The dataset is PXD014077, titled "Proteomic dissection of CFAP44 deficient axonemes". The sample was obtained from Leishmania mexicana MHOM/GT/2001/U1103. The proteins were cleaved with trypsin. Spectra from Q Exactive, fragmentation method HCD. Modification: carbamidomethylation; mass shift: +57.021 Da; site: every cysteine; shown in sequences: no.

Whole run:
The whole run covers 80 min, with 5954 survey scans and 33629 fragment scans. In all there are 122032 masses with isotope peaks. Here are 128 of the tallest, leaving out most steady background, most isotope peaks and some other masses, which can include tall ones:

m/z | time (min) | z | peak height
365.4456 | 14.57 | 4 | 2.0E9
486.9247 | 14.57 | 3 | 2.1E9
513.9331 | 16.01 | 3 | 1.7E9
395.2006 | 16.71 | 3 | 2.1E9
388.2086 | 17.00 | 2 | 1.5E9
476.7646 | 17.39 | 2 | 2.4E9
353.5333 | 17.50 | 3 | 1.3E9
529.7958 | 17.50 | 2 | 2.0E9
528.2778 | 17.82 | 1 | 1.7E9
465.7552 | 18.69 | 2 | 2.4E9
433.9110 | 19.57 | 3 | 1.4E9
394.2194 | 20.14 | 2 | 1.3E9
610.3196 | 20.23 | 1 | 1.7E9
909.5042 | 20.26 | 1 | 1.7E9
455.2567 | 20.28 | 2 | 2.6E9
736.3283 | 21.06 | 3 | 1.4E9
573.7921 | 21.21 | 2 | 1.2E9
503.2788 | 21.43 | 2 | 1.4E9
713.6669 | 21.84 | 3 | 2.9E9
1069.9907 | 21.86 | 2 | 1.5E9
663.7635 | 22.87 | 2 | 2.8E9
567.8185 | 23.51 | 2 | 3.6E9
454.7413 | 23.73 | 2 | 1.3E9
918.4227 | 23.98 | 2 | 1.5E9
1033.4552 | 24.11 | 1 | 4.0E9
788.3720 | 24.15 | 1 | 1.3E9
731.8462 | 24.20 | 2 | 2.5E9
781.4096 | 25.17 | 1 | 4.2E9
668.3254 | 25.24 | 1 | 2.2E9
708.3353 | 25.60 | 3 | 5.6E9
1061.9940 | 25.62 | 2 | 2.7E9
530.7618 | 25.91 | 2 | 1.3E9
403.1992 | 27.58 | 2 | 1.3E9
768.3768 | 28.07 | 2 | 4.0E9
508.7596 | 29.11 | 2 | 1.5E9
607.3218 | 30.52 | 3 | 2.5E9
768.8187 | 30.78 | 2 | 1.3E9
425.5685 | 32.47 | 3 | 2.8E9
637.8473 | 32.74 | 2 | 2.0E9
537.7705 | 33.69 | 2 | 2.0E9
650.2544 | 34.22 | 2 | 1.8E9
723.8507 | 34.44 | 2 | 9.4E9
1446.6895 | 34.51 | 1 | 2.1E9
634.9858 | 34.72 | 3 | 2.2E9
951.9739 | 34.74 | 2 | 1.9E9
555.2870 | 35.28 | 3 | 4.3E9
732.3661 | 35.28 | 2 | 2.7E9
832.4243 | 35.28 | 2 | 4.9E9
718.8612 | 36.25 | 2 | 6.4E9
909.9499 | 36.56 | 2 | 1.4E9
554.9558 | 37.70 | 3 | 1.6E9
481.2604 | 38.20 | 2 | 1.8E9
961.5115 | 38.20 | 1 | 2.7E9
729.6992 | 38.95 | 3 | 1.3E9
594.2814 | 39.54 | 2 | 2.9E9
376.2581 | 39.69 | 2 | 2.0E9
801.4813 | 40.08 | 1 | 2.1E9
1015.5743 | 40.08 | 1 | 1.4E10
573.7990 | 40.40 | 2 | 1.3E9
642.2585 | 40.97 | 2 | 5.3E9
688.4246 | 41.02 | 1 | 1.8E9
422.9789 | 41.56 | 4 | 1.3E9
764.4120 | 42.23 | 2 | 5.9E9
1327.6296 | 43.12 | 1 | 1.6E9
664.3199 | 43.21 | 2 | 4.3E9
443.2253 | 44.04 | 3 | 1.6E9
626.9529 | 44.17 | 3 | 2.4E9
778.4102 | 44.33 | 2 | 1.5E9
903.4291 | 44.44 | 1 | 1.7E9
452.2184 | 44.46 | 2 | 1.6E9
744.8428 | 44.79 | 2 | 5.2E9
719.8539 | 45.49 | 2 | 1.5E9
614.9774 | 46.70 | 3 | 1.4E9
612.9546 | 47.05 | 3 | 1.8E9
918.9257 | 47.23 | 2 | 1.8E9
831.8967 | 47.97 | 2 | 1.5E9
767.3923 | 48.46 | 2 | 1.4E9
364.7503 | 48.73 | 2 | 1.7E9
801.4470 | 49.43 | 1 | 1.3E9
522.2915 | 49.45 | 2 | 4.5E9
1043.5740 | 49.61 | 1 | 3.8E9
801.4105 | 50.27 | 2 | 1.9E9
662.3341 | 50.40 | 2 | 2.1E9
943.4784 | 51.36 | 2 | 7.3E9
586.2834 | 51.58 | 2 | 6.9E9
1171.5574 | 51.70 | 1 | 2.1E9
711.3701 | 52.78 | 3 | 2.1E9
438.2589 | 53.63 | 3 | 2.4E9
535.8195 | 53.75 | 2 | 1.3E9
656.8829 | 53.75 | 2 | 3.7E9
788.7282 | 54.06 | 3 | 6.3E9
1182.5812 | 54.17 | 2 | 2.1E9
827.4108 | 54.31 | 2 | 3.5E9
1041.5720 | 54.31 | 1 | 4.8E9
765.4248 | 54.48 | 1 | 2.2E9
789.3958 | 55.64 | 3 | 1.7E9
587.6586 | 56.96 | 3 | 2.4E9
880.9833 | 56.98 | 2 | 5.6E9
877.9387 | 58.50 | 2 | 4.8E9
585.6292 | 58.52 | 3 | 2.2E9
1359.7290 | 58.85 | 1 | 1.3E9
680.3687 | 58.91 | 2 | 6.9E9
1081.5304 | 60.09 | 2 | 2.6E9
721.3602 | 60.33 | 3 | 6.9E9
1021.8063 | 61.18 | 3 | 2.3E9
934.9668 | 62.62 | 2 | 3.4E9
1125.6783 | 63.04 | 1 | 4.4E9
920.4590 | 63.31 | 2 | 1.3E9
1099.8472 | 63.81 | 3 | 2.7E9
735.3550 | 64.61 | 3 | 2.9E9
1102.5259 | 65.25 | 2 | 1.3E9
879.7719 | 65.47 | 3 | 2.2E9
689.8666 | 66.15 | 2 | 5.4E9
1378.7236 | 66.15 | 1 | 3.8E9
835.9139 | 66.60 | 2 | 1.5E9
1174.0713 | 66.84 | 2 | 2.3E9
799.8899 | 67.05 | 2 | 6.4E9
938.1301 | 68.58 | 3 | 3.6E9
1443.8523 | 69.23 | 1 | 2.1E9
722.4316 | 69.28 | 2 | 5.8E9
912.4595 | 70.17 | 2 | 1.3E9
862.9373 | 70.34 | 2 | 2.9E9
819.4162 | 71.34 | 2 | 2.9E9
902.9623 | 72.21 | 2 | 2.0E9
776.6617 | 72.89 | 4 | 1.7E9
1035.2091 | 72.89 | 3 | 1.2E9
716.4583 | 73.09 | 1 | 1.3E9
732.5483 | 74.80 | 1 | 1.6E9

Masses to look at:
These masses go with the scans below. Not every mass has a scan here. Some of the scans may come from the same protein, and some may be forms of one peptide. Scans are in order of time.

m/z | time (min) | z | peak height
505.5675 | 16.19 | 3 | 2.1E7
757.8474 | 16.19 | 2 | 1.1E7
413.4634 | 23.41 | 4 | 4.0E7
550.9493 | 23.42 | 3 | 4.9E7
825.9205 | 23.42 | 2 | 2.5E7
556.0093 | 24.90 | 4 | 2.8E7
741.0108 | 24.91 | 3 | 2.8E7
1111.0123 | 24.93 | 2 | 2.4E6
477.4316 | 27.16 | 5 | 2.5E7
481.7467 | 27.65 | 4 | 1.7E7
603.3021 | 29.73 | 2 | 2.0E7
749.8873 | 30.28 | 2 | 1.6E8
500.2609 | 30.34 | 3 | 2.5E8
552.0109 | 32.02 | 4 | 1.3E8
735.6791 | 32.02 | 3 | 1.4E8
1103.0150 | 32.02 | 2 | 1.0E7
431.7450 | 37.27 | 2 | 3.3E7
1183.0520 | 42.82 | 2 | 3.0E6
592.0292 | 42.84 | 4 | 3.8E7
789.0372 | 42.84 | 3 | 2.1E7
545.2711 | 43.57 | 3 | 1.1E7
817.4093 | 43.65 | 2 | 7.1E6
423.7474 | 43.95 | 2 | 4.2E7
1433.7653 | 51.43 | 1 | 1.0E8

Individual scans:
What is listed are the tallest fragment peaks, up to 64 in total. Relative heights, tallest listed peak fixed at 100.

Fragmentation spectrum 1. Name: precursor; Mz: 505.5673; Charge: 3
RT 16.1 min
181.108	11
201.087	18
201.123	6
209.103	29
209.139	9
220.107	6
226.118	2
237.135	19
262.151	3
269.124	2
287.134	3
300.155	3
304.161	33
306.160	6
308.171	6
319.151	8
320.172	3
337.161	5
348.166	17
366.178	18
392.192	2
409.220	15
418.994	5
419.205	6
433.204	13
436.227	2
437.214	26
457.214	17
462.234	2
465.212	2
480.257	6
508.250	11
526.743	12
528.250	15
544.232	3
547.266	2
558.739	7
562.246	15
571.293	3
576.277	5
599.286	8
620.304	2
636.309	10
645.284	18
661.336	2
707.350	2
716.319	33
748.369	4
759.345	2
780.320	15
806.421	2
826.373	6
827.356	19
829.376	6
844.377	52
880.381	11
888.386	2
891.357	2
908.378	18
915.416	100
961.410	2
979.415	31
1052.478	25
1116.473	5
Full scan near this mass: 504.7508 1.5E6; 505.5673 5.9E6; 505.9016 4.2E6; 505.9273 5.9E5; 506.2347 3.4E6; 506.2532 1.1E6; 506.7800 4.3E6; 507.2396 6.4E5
Candidate: VAEVHAQAM[+15.9949]EEER
Reliability: almost certain
Source protein: Trichohyalin-plectin-homology domain-containing protein (LMXM_36_4910, E9ATS5)
What each peak is: 287.134 = y2-17, 300.155 = b3, 304.161 = y2, 308.171 = int. VHA, 337.161 = int. HAQ, 348.166 = int. EVH-18, 366.178 = int. EVH, 433.204 = y3, 436.227 = int. VHAQ, 437.214 = int. AEVH, 526.743 = y9-64(2+), 544.232 = y4-18, 558.739 = y9(2+), 562.246 = y4, 645.284 = y5-64, 716.319 = y6-64, 780.320 = y6, 806.421 = b8, 844.377 = y7-64, 891.357 = y7-17, 908.378 = y7, 915.416 = y8-64, 961.410 = y8-18, 979.415 = y8, 1052.478 = y9-64, 1116.473 = y9

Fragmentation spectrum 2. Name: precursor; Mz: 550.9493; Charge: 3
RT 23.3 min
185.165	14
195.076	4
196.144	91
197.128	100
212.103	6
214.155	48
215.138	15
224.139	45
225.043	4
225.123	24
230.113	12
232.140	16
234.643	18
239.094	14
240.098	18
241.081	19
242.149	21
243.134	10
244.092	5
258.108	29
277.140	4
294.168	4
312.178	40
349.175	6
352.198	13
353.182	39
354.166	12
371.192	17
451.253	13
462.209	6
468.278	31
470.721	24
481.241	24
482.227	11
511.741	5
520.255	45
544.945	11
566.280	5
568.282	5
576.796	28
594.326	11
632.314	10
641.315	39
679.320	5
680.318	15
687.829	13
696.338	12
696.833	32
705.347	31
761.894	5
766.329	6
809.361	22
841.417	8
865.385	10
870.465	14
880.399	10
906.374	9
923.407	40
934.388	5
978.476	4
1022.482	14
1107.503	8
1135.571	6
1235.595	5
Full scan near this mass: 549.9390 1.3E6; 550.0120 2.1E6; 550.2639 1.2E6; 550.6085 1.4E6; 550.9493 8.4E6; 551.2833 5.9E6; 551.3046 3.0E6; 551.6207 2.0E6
Candidate: QLQELVNENDRHR
Reliability: almost certain
Source protein: Trichohyalin-plectin-homology domain-containing protein (LMXM_36_4910, E9ATS5)
What each peak is: 214.155 = a2, 215.138 = int. EL-28, 224.139 = b2-18, 225.123 = b2-17, 230.113 = int. QE-28, 234.643 = y3(2+), 240.098 = int. QE-18, 242.149 = b2, 243.134 = int. EL, 244.092 = int. NE, 258.108 = int. QE, 294.168 = y2-18, 312.178 = y2, 349.175 = y5(2+), 352.198 = b3-18, 353.182 = b3-17, 371.192 = int. LQE, 451.253 = y3-17, 462.209 = y7-17(2+), 468.278 = y3, 470.721 = y7(2+), 481.241 = b4-18, 482.227 = b4-17, 511.741 = y8-17(2+), 520.255 = y8(2+), 544.945 = parent-18(3+), 566.280 = y4-17, 568.282 = y9-17(2+), 576.796 = y9(2+), 594.326 = b5-18, 632.314 = y10-18(2+), 641.315 = y10(2+), 680.318 = y5-17, 696.338 = y11-18(2+), 696.833 = y11-17(2+), 705.347 = y11(2+), 761.894 = y12(2+), 809.361 = y6-17, 923.407 = y7-17, 1022.482 = y8-17

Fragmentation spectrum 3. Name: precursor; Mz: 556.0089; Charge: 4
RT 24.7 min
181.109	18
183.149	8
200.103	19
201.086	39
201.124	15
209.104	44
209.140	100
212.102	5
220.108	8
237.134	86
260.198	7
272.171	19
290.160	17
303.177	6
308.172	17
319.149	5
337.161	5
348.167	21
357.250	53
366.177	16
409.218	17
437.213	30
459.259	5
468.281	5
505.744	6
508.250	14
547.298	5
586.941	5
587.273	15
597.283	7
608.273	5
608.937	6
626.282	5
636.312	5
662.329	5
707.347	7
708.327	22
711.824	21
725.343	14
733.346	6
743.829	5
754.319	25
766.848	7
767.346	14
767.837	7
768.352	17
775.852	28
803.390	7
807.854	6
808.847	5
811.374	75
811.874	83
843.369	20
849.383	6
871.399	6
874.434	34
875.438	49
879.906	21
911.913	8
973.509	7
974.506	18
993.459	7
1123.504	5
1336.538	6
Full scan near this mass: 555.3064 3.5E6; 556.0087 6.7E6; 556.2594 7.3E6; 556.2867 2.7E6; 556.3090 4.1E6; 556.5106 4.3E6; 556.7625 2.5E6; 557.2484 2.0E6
Candidate: VAEVHAQAM[+15.9949]EEERQYMQR
Reliability: highly likely
Source protein: Trichohyalin-plectin-homology domain-containing protein (LMXM_36_4910, E9ATS5)
What each peak is: 209.104 = y3-17(2+), 303.177 = y2, 505.744 = y7(2+), 597.283 = y4, 608.273 = y14(3+), 626.282 = y9-17(2+), 708.327 = y5-17, 711.824 = y11-64(2+), 725.343 = y5, 743.829 = y11(2+), 775.852 = y12-64(2+), 807.854 = y12(2+), 811.374 = y13-64(2+), 811.874 = y13-64(2+) isotope, 843.369 = y13(2+), 879.906 = y14-64(2+), 911.913 = y14(2+), 993.459 = y7-17

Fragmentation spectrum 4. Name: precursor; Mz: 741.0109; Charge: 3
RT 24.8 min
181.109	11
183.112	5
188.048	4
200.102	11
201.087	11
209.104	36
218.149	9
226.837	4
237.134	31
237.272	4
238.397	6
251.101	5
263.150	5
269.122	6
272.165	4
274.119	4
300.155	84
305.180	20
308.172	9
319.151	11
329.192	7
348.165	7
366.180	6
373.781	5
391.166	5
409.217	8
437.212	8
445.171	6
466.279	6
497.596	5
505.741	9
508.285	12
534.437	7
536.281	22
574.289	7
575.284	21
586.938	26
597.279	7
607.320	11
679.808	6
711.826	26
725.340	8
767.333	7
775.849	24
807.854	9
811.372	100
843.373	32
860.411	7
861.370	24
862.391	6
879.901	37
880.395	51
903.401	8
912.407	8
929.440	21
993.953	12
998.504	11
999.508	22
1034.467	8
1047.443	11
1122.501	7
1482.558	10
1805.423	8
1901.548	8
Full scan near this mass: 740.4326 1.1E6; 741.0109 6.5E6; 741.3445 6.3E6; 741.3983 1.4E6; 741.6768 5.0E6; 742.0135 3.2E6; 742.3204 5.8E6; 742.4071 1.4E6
The same neutral mass as scan 3, at another charge and at about the same time. Shared peaks include that scan's y4, y5, y7(2+), y12(2+) and y13(2+).
Candidate: VAEVHAQAM[+15.9949]EEERQYMQR
Reliability: highly likely
Source protein: Trichohyalin-plectin-homology domain-containing protein (LMXM_36_4910, E9ATS5)
What each peak is: 300.155 = b3, 308.172 = int. VHA, 437.212 = int. AEVH, 505.741 = y7(2+), 508.285 = a5, 536.281 = b5, 597.279 = y4, 607.320 = b6, 725.340 = y5, 775.849 = y12-64(2+), 807.854 = y12(2+), 811.372 = y13-64(2+), 843.373 = y13(2+), 1122.501 = y8-17

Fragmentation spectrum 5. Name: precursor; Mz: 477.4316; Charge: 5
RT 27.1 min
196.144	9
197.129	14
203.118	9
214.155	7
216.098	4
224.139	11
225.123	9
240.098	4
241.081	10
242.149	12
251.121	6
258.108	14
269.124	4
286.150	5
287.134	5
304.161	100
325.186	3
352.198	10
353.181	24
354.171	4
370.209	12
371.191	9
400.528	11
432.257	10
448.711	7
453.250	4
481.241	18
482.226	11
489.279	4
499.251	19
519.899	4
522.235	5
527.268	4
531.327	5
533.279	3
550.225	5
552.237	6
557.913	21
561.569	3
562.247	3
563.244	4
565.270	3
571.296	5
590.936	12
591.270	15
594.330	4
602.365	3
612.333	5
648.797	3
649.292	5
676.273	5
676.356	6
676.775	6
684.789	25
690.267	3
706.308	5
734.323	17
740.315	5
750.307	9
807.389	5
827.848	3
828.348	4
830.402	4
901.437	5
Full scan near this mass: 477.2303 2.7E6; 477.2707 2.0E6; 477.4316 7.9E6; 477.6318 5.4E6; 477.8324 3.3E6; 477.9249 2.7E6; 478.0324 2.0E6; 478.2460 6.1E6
Candidate: QLQELVNENDRHRAEMDER at M+1
Reliability: almost certain
Source protein: Trichohyalin-plectin-homology domain-containing protein (LMXM_36_4910, E9ATS5)
What each peak is: 214.155 = a2, 224.139 = b2-18, 225.123 = b2-17, 240.098 = int. QE-18, 242.149 = b2, 258.108 = int. QE, 286.150 = y2-18, 287.134 = y2-17, 304.161 = y2, 352.198 = b3-18, 353.181 = b3-17, 370.209 = b3, 371.191 = int. LQE, 400.528 = y9(3+), 481.241 = b4-18, 482.226 = b4-17, 499.251 = b4, 519.899 = y12(3+), 522.235 = y8(2+), 550.225 = y4, 557.913 = y13(3+), 590.936 = y14(3+), 591.270 = y14(3+) isotope, 594.330 = b5-18, 612.333 = b5, 648.797 = y10-18(2+), 649.292 = y10-17(2+), 706.308 = y11-17(2+), 750.307 = y6, 827.848 = y13-17(2+), 828.348 = y13-17(2+) isotope

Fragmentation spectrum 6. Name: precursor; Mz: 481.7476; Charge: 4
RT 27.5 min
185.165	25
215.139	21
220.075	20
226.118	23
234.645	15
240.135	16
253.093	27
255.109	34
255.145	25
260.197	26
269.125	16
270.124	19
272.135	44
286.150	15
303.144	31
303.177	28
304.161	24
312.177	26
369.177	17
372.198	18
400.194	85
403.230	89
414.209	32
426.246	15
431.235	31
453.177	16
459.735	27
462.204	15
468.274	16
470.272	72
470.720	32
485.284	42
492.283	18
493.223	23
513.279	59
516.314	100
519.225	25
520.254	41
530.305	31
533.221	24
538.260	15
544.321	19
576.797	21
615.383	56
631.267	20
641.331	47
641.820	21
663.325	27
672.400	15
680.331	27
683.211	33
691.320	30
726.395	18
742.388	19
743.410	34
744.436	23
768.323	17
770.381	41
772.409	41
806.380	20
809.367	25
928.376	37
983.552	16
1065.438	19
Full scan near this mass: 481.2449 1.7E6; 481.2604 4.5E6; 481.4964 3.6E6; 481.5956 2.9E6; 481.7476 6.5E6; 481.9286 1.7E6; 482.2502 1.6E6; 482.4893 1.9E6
Candidate: DRQLQELVNENDRHR at M+2
Reliability: almost certain
Source protein: Trichohyalin-plectin-homology domain-containing protein (LMXM_36_4910, E9ATS5)
What each peak is: 234.645 = y3(2+), 255.109 = b2-17, 272.135 = b2, 312.177 = y2, 372.198 = a3, 400.194 = b3, 462.204 = y7-17(2+), 468.274 = y3, 470.720 = y7(2+), 485.284 = a4, 513.279 = b4, 520.254 = y8(2+), 576.797 = y9(2+), 641.331 = b5, 742.388 = a6, 770.381 = b6, 809.367 = y6-17

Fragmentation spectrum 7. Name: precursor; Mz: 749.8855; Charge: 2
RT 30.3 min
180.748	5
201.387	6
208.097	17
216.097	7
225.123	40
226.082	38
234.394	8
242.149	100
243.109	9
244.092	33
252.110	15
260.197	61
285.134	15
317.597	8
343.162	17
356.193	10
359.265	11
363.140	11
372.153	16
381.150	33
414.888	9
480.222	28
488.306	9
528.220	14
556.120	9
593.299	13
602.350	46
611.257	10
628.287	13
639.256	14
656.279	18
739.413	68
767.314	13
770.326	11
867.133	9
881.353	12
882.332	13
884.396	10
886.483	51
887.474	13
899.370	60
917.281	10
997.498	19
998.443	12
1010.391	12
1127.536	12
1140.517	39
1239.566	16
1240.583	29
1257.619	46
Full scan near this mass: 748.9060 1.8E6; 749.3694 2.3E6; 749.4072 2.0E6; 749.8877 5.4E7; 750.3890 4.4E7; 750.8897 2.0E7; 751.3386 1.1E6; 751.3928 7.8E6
Candidate: LQNEQFHNEVLK
Reliability: almost certain
Source protein: Trichohyalin-plectin-homology domain-containing protein (LMXM_36_4910, E9ATS5)
What each peak is: 216.097 = int. NE-28, 225.123 = b2-17, 226.082 = int. NE-18, 242.149 = b2, 243.109 = int. QN, 244.092 = int. NE, 252.110 = int. HN, 260.197 = y2, 285.134 = int. FH, 343.162 = int. NEV, 356.193 = b3, 359.265 = y3, 363.140 = int. HNE-18, 372.153 = int. QNE, 381.150 = int. HNE, 480.222 = int. HNEV, 488.306 = y4, 528.220 = int. FHNE, 602.350 = y5, 739.413 = y6, 886.483 = y7, 1239.566 = b10, 1240.583 = y10-17, 1257.619 = y10

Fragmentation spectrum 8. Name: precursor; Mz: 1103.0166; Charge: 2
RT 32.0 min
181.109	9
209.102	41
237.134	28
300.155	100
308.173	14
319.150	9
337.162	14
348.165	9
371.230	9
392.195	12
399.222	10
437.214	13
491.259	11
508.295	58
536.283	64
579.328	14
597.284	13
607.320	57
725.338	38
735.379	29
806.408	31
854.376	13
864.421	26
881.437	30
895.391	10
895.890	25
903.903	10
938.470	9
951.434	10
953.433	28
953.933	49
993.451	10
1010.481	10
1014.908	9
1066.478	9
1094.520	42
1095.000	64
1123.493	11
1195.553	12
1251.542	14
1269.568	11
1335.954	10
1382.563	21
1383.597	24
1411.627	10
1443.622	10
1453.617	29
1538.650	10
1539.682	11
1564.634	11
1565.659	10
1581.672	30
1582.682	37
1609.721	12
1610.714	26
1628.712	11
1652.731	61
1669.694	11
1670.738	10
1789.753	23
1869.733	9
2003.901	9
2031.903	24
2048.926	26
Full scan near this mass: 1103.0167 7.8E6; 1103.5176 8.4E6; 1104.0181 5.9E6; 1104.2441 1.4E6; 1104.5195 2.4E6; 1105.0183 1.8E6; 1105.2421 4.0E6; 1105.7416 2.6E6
Relative to scan 3, the neutral mass is about 15.99 Da lighter. Recurring here: that scan's y4 and y5. Shifted by that mass, divided by the ion's charge: scan 3's y14(2+) to 903.903.
Candidate: VAEVHAQAMEEERQYMQR
Reliability: almost certain
Source protein: Trichohyalin-plectin-homology domain-containing protein (LMXM_36_4910, E9ATS5)
What each peak is: 181.109 = int. HA-28, 209.102 = int. HA, 237.134 = int. VH, 300.155 = b3, 308.173 = int. VHA, 337.162 = int. HAQ, 371.230 = a4, 399.222 = b4, 437.214 = int. AEVH, 536.283 = b5, 579.328 = a6, 597.284 = y4, 607.320 = b6, 725.338 = y5, 735.379 = b7, 806.408 = b8, 864.421 = y6-17, 881.437 = y6, 895.391 = y14-17(2+), 903.903 = y14(2+), 953.433 = y15(2+), 953.933 = y15(2+) isotope, 993.451 = y7-17, 1010.481 = y7, 1066.478 = b10, 1195.553 = b11, 1251.542 = y9-17, 1382.563 = y10-17, 1453.617 = y11-17, 1581.672 = y12-17, 1582.682 = y12-17 isotope, 1652.731 = y13-17, 1789.753 = y14-17

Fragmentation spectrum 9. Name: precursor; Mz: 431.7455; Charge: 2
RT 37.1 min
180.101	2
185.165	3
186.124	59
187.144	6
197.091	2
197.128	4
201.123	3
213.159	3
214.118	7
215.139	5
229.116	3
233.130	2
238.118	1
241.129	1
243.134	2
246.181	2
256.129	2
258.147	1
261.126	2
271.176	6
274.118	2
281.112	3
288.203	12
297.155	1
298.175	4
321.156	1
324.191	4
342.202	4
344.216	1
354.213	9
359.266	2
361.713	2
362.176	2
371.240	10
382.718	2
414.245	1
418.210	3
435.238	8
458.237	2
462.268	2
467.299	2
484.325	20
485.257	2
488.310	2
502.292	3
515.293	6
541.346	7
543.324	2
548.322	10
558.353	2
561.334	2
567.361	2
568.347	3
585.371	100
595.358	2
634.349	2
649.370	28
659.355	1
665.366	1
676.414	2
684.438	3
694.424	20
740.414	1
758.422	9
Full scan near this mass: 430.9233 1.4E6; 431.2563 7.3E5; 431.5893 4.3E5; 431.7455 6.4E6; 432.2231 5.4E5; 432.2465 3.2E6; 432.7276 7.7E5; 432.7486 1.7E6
Candidate: NVTLM[+15.9949]LR
Reliability: almost certain
Source protein: Trichohyalin-plectin-homology domain-containing protein (LMXM_36_4910, E9ATS5)
What each peak is: 186.124 = a2, 197.091 = b2-17, 214.118 = b2, 271.176 = y2-17, 288.203 = y2, 297.155 = b3-18, 362.176 = int. TLM[+15.9949], 371.240 = y3-64, 418.210 = y3-17, 435.238 = y3, 484.325 = y4-64, 548.322 = y4, 585.371 = y5-64, 649.370 = y5, 684.438 = y6-64

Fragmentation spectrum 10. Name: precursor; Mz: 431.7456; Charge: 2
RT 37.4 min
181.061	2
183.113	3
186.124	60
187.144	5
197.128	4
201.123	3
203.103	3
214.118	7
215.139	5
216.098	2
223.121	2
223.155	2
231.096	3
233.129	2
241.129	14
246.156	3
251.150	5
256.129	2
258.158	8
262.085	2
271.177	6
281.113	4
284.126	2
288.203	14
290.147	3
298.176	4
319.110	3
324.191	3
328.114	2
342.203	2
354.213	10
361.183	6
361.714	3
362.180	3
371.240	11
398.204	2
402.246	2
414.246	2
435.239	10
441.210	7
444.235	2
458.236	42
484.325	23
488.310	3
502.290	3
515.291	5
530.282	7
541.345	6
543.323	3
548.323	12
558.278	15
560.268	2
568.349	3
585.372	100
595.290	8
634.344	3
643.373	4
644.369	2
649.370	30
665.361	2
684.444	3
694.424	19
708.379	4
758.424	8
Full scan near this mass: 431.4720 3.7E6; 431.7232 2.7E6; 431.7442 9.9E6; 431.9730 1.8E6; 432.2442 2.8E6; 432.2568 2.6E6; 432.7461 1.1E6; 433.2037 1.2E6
The same precursor as scan 9 and at about the same time. The peaks in common include scan 9's b2, y2, y3, y4 and y5.
Candidate: NVTLM[+15.9949]LR
Reliability: almost certain
Source protein: Trichohyalin-plectin-homology domain-containing protein (LMXM_36_4910, E9ATS5)
What each peak is: 186.124 = a2, 214.118 = b2, 271.177 = y2-17, 288.203 = y2, 371.240 = y3-64, 435.239 = y3, 484.325 = y4-64, 548.323 = y4, 585.372 = y5-64, 649.370 = y5, 684.444 = y6-64
Looks chimeric with: TRWNLNTELHPADR, 4+, precursor 431.47. Ions: 258.158 = b2, 290.147 = y2, 361.183 = y3, 444.235 = b3, 458.236 = y4, 558.278 = b4, 595.290 = y5, 708.379 = y6

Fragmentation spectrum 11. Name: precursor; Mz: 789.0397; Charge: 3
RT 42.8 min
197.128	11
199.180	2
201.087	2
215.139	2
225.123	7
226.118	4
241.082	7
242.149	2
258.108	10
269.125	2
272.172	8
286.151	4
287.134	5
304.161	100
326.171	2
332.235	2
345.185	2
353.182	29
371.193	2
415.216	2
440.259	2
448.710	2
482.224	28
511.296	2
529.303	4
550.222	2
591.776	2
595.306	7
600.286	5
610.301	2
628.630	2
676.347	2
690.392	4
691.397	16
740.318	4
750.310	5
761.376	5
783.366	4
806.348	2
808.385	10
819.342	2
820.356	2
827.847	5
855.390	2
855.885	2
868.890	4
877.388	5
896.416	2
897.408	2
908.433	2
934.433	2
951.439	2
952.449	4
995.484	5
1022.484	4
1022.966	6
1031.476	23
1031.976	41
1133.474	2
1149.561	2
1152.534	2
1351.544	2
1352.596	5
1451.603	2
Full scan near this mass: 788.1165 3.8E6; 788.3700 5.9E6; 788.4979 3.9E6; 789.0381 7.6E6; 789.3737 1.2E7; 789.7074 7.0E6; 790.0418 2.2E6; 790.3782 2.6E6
Candidate: [-17.0265]-QLQELVNENDRHRAEMDER
Reliability: highly likely
Source protein: Trichohyalin-plectin-homology domain-containing protein (LMXM_36_4910, E9ATS5)
What each peak is: 197.128 = a2, 201.087 = int. AE, 225.123 = b2, 242.149 = int. LQ, 258.108 = int. QE, 286.151 = y2-18, 287.134 = y2-17, 304.161 = y2, 353.182 = b3, 371.193 = int. LQE, 482.224 = b4, 550.222 = y4, 591.776 = y9-17(2+), 595.306 = b5, 600.286 = y9(2+), 750.310 = y6, 783.366 = parent-17(3+), 808.385 = b13(2+), 827.847 = y13-17(2+), 877.388 = y14-17(2+), 908.433 = b15(2+), 1022.484 = b17-18(2+), 1022.966 = b17-17(2+), 1031.476 = b17(2+), 1031.976 = b17(2+) isotope

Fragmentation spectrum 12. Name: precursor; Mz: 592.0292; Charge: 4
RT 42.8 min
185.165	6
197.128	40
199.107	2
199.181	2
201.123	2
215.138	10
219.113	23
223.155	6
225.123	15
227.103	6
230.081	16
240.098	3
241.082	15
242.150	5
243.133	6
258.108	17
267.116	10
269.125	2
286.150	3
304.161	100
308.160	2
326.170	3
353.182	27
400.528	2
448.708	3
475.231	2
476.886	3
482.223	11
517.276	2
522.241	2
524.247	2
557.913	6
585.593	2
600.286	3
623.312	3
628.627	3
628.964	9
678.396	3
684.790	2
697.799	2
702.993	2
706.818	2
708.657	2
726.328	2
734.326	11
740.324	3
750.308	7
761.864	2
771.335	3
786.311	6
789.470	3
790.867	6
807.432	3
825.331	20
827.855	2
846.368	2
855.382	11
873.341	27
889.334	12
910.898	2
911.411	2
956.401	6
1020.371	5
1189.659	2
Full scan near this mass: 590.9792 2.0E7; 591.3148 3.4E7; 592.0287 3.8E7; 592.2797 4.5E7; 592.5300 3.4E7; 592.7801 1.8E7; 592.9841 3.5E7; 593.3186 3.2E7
The same neutral mass as scan 11, in a different charge state and at about the same time. The peaks in common include scan 11's b2, b3, b4, y2, y6 and y9(2+).
Candidate: [-17.0265]-QLQELVNENDRHRAEMDER
Reliability: almost certain
Source protein: Trichohyalin-plectin-homology domain-containing protein (LMXM_36_4910, E9ATS5)
What each peak is: 197.128 = a2, 215.138 = int. EL-28, 225.123 = b2, 240.098 = int. QE-18, 242.150 = int. LQ, 243.133 = int. EL, 258.108 = int. QE, 286.150 = y2-18, 304.161 = y2, 353.182 = b3, 400.528 = y9(3+), 476.886 = y11(3+), 482.223 = b4, 522.241 = y8(2+), 557.913 = y13(3+), 600.286 = y9(2+), 628.627 = y15(3+), 750.308 = y6, 827.855 = y13-17(2+)
Looks chimeric with: DVTHAVPIHEGYALVR, 3+, precursor 592.98. Ions: 524.247 = b5, 623.312 = b6, 678.396 = y6, 807.432 = y7

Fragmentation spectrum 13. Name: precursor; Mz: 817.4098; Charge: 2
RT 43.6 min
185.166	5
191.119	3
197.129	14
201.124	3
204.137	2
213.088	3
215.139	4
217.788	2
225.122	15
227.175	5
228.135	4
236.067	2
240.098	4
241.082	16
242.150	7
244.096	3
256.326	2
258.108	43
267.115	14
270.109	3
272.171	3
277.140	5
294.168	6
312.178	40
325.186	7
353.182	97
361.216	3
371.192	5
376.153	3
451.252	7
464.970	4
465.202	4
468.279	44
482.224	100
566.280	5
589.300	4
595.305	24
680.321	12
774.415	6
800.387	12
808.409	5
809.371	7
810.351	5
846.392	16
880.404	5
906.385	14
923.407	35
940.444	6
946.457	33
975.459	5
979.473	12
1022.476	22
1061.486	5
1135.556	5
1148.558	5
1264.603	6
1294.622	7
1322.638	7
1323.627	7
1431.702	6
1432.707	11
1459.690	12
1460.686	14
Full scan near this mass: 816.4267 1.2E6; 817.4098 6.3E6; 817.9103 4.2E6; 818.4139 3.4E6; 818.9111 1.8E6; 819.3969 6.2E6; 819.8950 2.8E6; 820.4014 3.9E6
Relative to scan 2, the neutral mass is about 17.02 Da lighter. Recurring here: that scan's y2 and y3. Shifted by that mass: scan 2's b2 to 225.122.
Candidate: [-17.0265]-QLQELVNENDRHR
Reliability: almost certain
Source protein: Trichohyalin-plectin-homology domain-containing protein (LMXM_36_4910, E9ATS5)
What each peak is: 197.129 = a2, 225.122 = b2, 240.098 = int. QE-18, 242.150 = int. LQ, 258.108 = int. QE, 294.168 = y2-18, 312.178 = y2, 325.186 = a3, 353.182 = b3, 371.192 = int. LQE, 451.252 = y3-17, 465.202 = b4-17, 468.279 = y3, 482.224 = b4, 566.280 = y4-17, 595.305 = b5, 680.321 = y5-17, 808.409 = b7, 809.371 = y6-17, 923.407 = y7-17, 940.444 = y7, 1022.476 = y8-17, 1135.556 = y9-17, 1264.603 = y10-17, 1322.638 = b11, 1431.702 = a12, 1459.690 = b12, 1460.686 = b12 isotope

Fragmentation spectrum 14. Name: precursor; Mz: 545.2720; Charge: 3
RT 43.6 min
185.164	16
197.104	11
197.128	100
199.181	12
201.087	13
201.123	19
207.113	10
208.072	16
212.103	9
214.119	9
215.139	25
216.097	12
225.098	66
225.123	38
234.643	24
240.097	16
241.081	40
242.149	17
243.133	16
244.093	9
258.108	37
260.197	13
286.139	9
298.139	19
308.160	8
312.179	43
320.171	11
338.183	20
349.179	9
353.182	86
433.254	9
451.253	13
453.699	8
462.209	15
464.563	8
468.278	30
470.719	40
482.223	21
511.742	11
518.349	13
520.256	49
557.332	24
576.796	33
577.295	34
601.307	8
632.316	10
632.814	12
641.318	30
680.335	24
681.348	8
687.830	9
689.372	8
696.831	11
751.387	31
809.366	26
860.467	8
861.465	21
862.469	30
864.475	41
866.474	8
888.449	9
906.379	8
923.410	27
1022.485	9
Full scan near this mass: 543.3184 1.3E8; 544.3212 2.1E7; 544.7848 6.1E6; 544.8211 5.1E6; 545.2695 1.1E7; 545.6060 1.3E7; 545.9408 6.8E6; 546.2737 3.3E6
Same neutral mass as scan 13, in a different charge state and at about the same time. Shared peaks include scan 13's b2, b3, b4, y2 and y3.
Candidate: [-17.0265]-QLQELVNENDRHR
Reliability: almost certain
Source protein: Trichohyalin-plectin-homology domain-containing protein (LMXM_36_4910, E9ATS5)
What each peak is: 197.128 = a2, 207.113 = b2-18, 214.119 = int. VN, 215.139 = int. EL-28, 216.097 = int. NE-28, 225.123 = b2, 234.643 = y3(2+), 240.097 = int. QE-18, 242.149 = int. LQ, 243.133 = int. EL, 244.093 = int. NE, 258.108 = int. QE, 312.179 = y2, 349.179 = y5(2+), 353.182 = b3, 451.253 = y3-17, 462.209 = y7-17(2+), 468.278 = y3, 470.719 = y7(2+), 482.223 = b4, 511.742 = y8-17(2+), 520.256 = y8(2+), 576.796 = y9(2+), 577.295 = b5-18, 632.316 = y10-18(2+), 632.814 = y10-18(2+) isotope, 641.318 = y10(2+), 696.831 = y11-17(2+), 809.366 = y6-17, 923.410 = y7-17, 1022.485 = y8-17

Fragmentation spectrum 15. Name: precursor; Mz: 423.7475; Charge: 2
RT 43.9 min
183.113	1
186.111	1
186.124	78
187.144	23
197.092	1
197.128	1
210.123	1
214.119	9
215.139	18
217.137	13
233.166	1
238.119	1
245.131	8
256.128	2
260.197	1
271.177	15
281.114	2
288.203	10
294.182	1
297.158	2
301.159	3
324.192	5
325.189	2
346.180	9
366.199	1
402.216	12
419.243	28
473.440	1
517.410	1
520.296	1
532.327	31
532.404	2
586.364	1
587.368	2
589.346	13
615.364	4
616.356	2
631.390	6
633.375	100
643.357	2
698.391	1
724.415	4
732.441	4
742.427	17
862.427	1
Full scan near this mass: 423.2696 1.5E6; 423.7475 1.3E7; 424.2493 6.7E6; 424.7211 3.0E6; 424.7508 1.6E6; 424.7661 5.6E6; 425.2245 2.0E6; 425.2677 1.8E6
Relative to scan 9, this peptide measures about 16.00 Da lighter. The peaks in common include that scan's b2 and y2. Shifted by that mass: that scan's y3 to 419.243, y4 to 532.327, y5 to 633.375.
Candidate: NVTLMLR
Reliability: almost certain
Source protein: Trichohyalin-plectin-homology domain-containing protein (LMXM_36_4910, E9ATS5)
What each peak is: 186.124 = a2, 187.144 = int. TL-28, 197.092 = b2-17, 197.128 = int. TL-18, 214.119 = b2, 215.139 = int. TL, 217.137 = int. LM-28, 245.131 = int. LM, 271.177 = y2-17, 288.203 = y2, 297.158 = b3-18, 346.180 = int. TLM, 402.216 = y3-17, 419.243 = y3, 532.327 = y4, 615.364 = y5-18, 633.375 = y5, 732.441 = y6

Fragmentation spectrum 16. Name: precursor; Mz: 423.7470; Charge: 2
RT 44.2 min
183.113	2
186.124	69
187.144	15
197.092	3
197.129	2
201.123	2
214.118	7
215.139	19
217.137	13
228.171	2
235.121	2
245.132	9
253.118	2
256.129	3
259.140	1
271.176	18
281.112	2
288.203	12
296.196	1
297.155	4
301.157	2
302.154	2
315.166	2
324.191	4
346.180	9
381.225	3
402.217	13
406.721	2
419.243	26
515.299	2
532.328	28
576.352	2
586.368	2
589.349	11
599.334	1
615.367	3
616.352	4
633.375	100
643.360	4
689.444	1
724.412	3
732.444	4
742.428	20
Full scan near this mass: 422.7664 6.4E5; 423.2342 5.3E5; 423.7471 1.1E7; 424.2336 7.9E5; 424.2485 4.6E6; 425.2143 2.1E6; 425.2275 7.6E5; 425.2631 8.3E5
Same precursor as scan 15 and at about the same time. Shared peaks include that scan's b2, y2, y3, y4, y5 and y6.
Candidate: NVTLMLR
Reliability: almost certain
Source protein: Trichohyalin-plectin-homology domain-containing protein (LMXM_36_4910, E9ATS5)
What each peak is: 183.113 = int. VT-18, 186.124 = a2, 187.144 = int. TL-28, 197.092 = b2-17, 197.129 = int. TL-18, 201.123 = int. VT, 214.118 = b2, 215.139 = int. TL, 217.137 = int. LM-28, 245.132 = int. LM, 271.176 = y2-17, 288.203 = y2, 297.155 = b3-18, 315.166 = b3, 346.180 = int. TLM, 402.217 = y3-17, 419.243 = y3, 515.299 = y4-17, 532.328 = y4, 615.367 = y5-18, 616.352 = y5-17, 633.375 = y5, 732.444 = y6

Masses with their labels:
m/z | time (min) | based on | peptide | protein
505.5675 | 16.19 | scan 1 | VAEVHAQAM[+15.9949]EEER | Trichohyalin-plectin-homology domain-containing protein (E9ATS5)
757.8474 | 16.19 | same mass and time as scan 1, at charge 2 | VAEVHAQAM[+15.9949]EEER | Trichohyalin-plectin-homology domain-containing protein (E9ATS5)
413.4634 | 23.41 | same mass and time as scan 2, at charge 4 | QLQELVNENDRHR | Trichohyalin-plectin-homology domain-containing protein (E9ATS5)
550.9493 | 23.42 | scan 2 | QLQELVNENDRHR | Trichohyalin-plectin-homology domain-containing protein (E9ATS5)
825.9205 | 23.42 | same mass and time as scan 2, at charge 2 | QLQELVNENDRHR | Trichohyalin-plectin-homology domain-containing protein (E9ATS5)
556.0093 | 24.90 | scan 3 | VAEVHAQAM[+15.9949]EEERQYMQR | Trichohyalin-plectin-homology domain-containing protein (E9ATS5)
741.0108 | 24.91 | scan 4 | VAEVHAQAM[+15.9949]EEERQYMQR | Trichohyalin-plectin-homology domain-containing protein (E9ATS5)
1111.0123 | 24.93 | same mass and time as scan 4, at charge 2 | VAEVHAQAM[+15.9949]EEERQYMQR | Trichohyalin-plectin-homology domain-containing protein (E9ATS5)
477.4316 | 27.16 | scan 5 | QLQELVNENDRHRAEMDER at M+1 | Trichohyalin-plectin-homology domain-containing protein (E9ATS5)
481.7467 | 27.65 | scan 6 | DRQLQELVNENDRHR at M+2 | Trichohyalin-plectin-homology domain-containing protein (E9ATS5)
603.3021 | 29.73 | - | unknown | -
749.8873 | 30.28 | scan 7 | LQNEQFHNEVLK | Trichohyalin-plectin-homology domain-containing protein (E9ATS5)
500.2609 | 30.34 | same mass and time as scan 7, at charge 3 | LQNEQFHNEVLK | Trichohyalin-plectin-homology domain-containing protein (E9ATS5)
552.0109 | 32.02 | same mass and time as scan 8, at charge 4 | VAEVHAQAMEEERQYMQR | Trichohyalin-plectin-homology domain-containing protein (E9ATS5)
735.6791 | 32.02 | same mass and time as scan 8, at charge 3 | VAEVHAQAMEEERQYMQR | Trichohyalin-plectin-homology domain-containing protein (E9ATS5)
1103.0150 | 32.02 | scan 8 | VAEVHAQAMEEERQYMQR | Trichohyalin-plectin-homology domain-containing protein (E9ATS5)
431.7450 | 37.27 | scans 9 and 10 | NVTLM[+15.9949]LR | Trichohyalin-plectin-homology domain-containing protein (E9ATS5)
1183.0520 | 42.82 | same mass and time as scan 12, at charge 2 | [-17.0265]-QLQELVNENDRHRAEMDER | Trichohyalin-plectin-homology domain-containing protein (E9ATS5)
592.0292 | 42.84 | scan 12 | [-17.0265]-QLQELVNENDRHRAEMDER | Trichohyalin-plectin-homology domain-containing protein (E9ATS5)
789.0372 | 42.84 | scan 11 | [-17.0265]-QLQELVNENDRHRAEMDER | Trichohyalin-plectin-homology domain-containing protein (E9ATS5)
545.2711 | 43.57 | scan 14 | [-17.0265]-QLQELVNENDRHR | Trichohyalin-plectin-homology domain-containing protein (E9ATS5)
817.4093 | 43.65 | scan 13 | [-17.0265]-QLQELVNENDRHR | Trichohyalin-plectin-homology domain-containing protein (E9ATS5)
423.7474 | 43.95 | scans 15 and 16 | NVTLMLR | Trichohyalin-plectin-homology domain-containing protein (E9ATS5)
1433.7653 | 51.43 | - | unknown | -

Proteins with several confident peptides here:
- Scans 1, 2, 3, 4, 5, 6, 7, 8, 9, 10, 11, 12, 13, 14, 15 and 16: 7 peptides of Trichohyalin-plectin-homology domain-containing protein (LMXM_36_4910, E9ATS5). These scans cover residues 160-177, 200-220 and 224-242 of its 360 residues.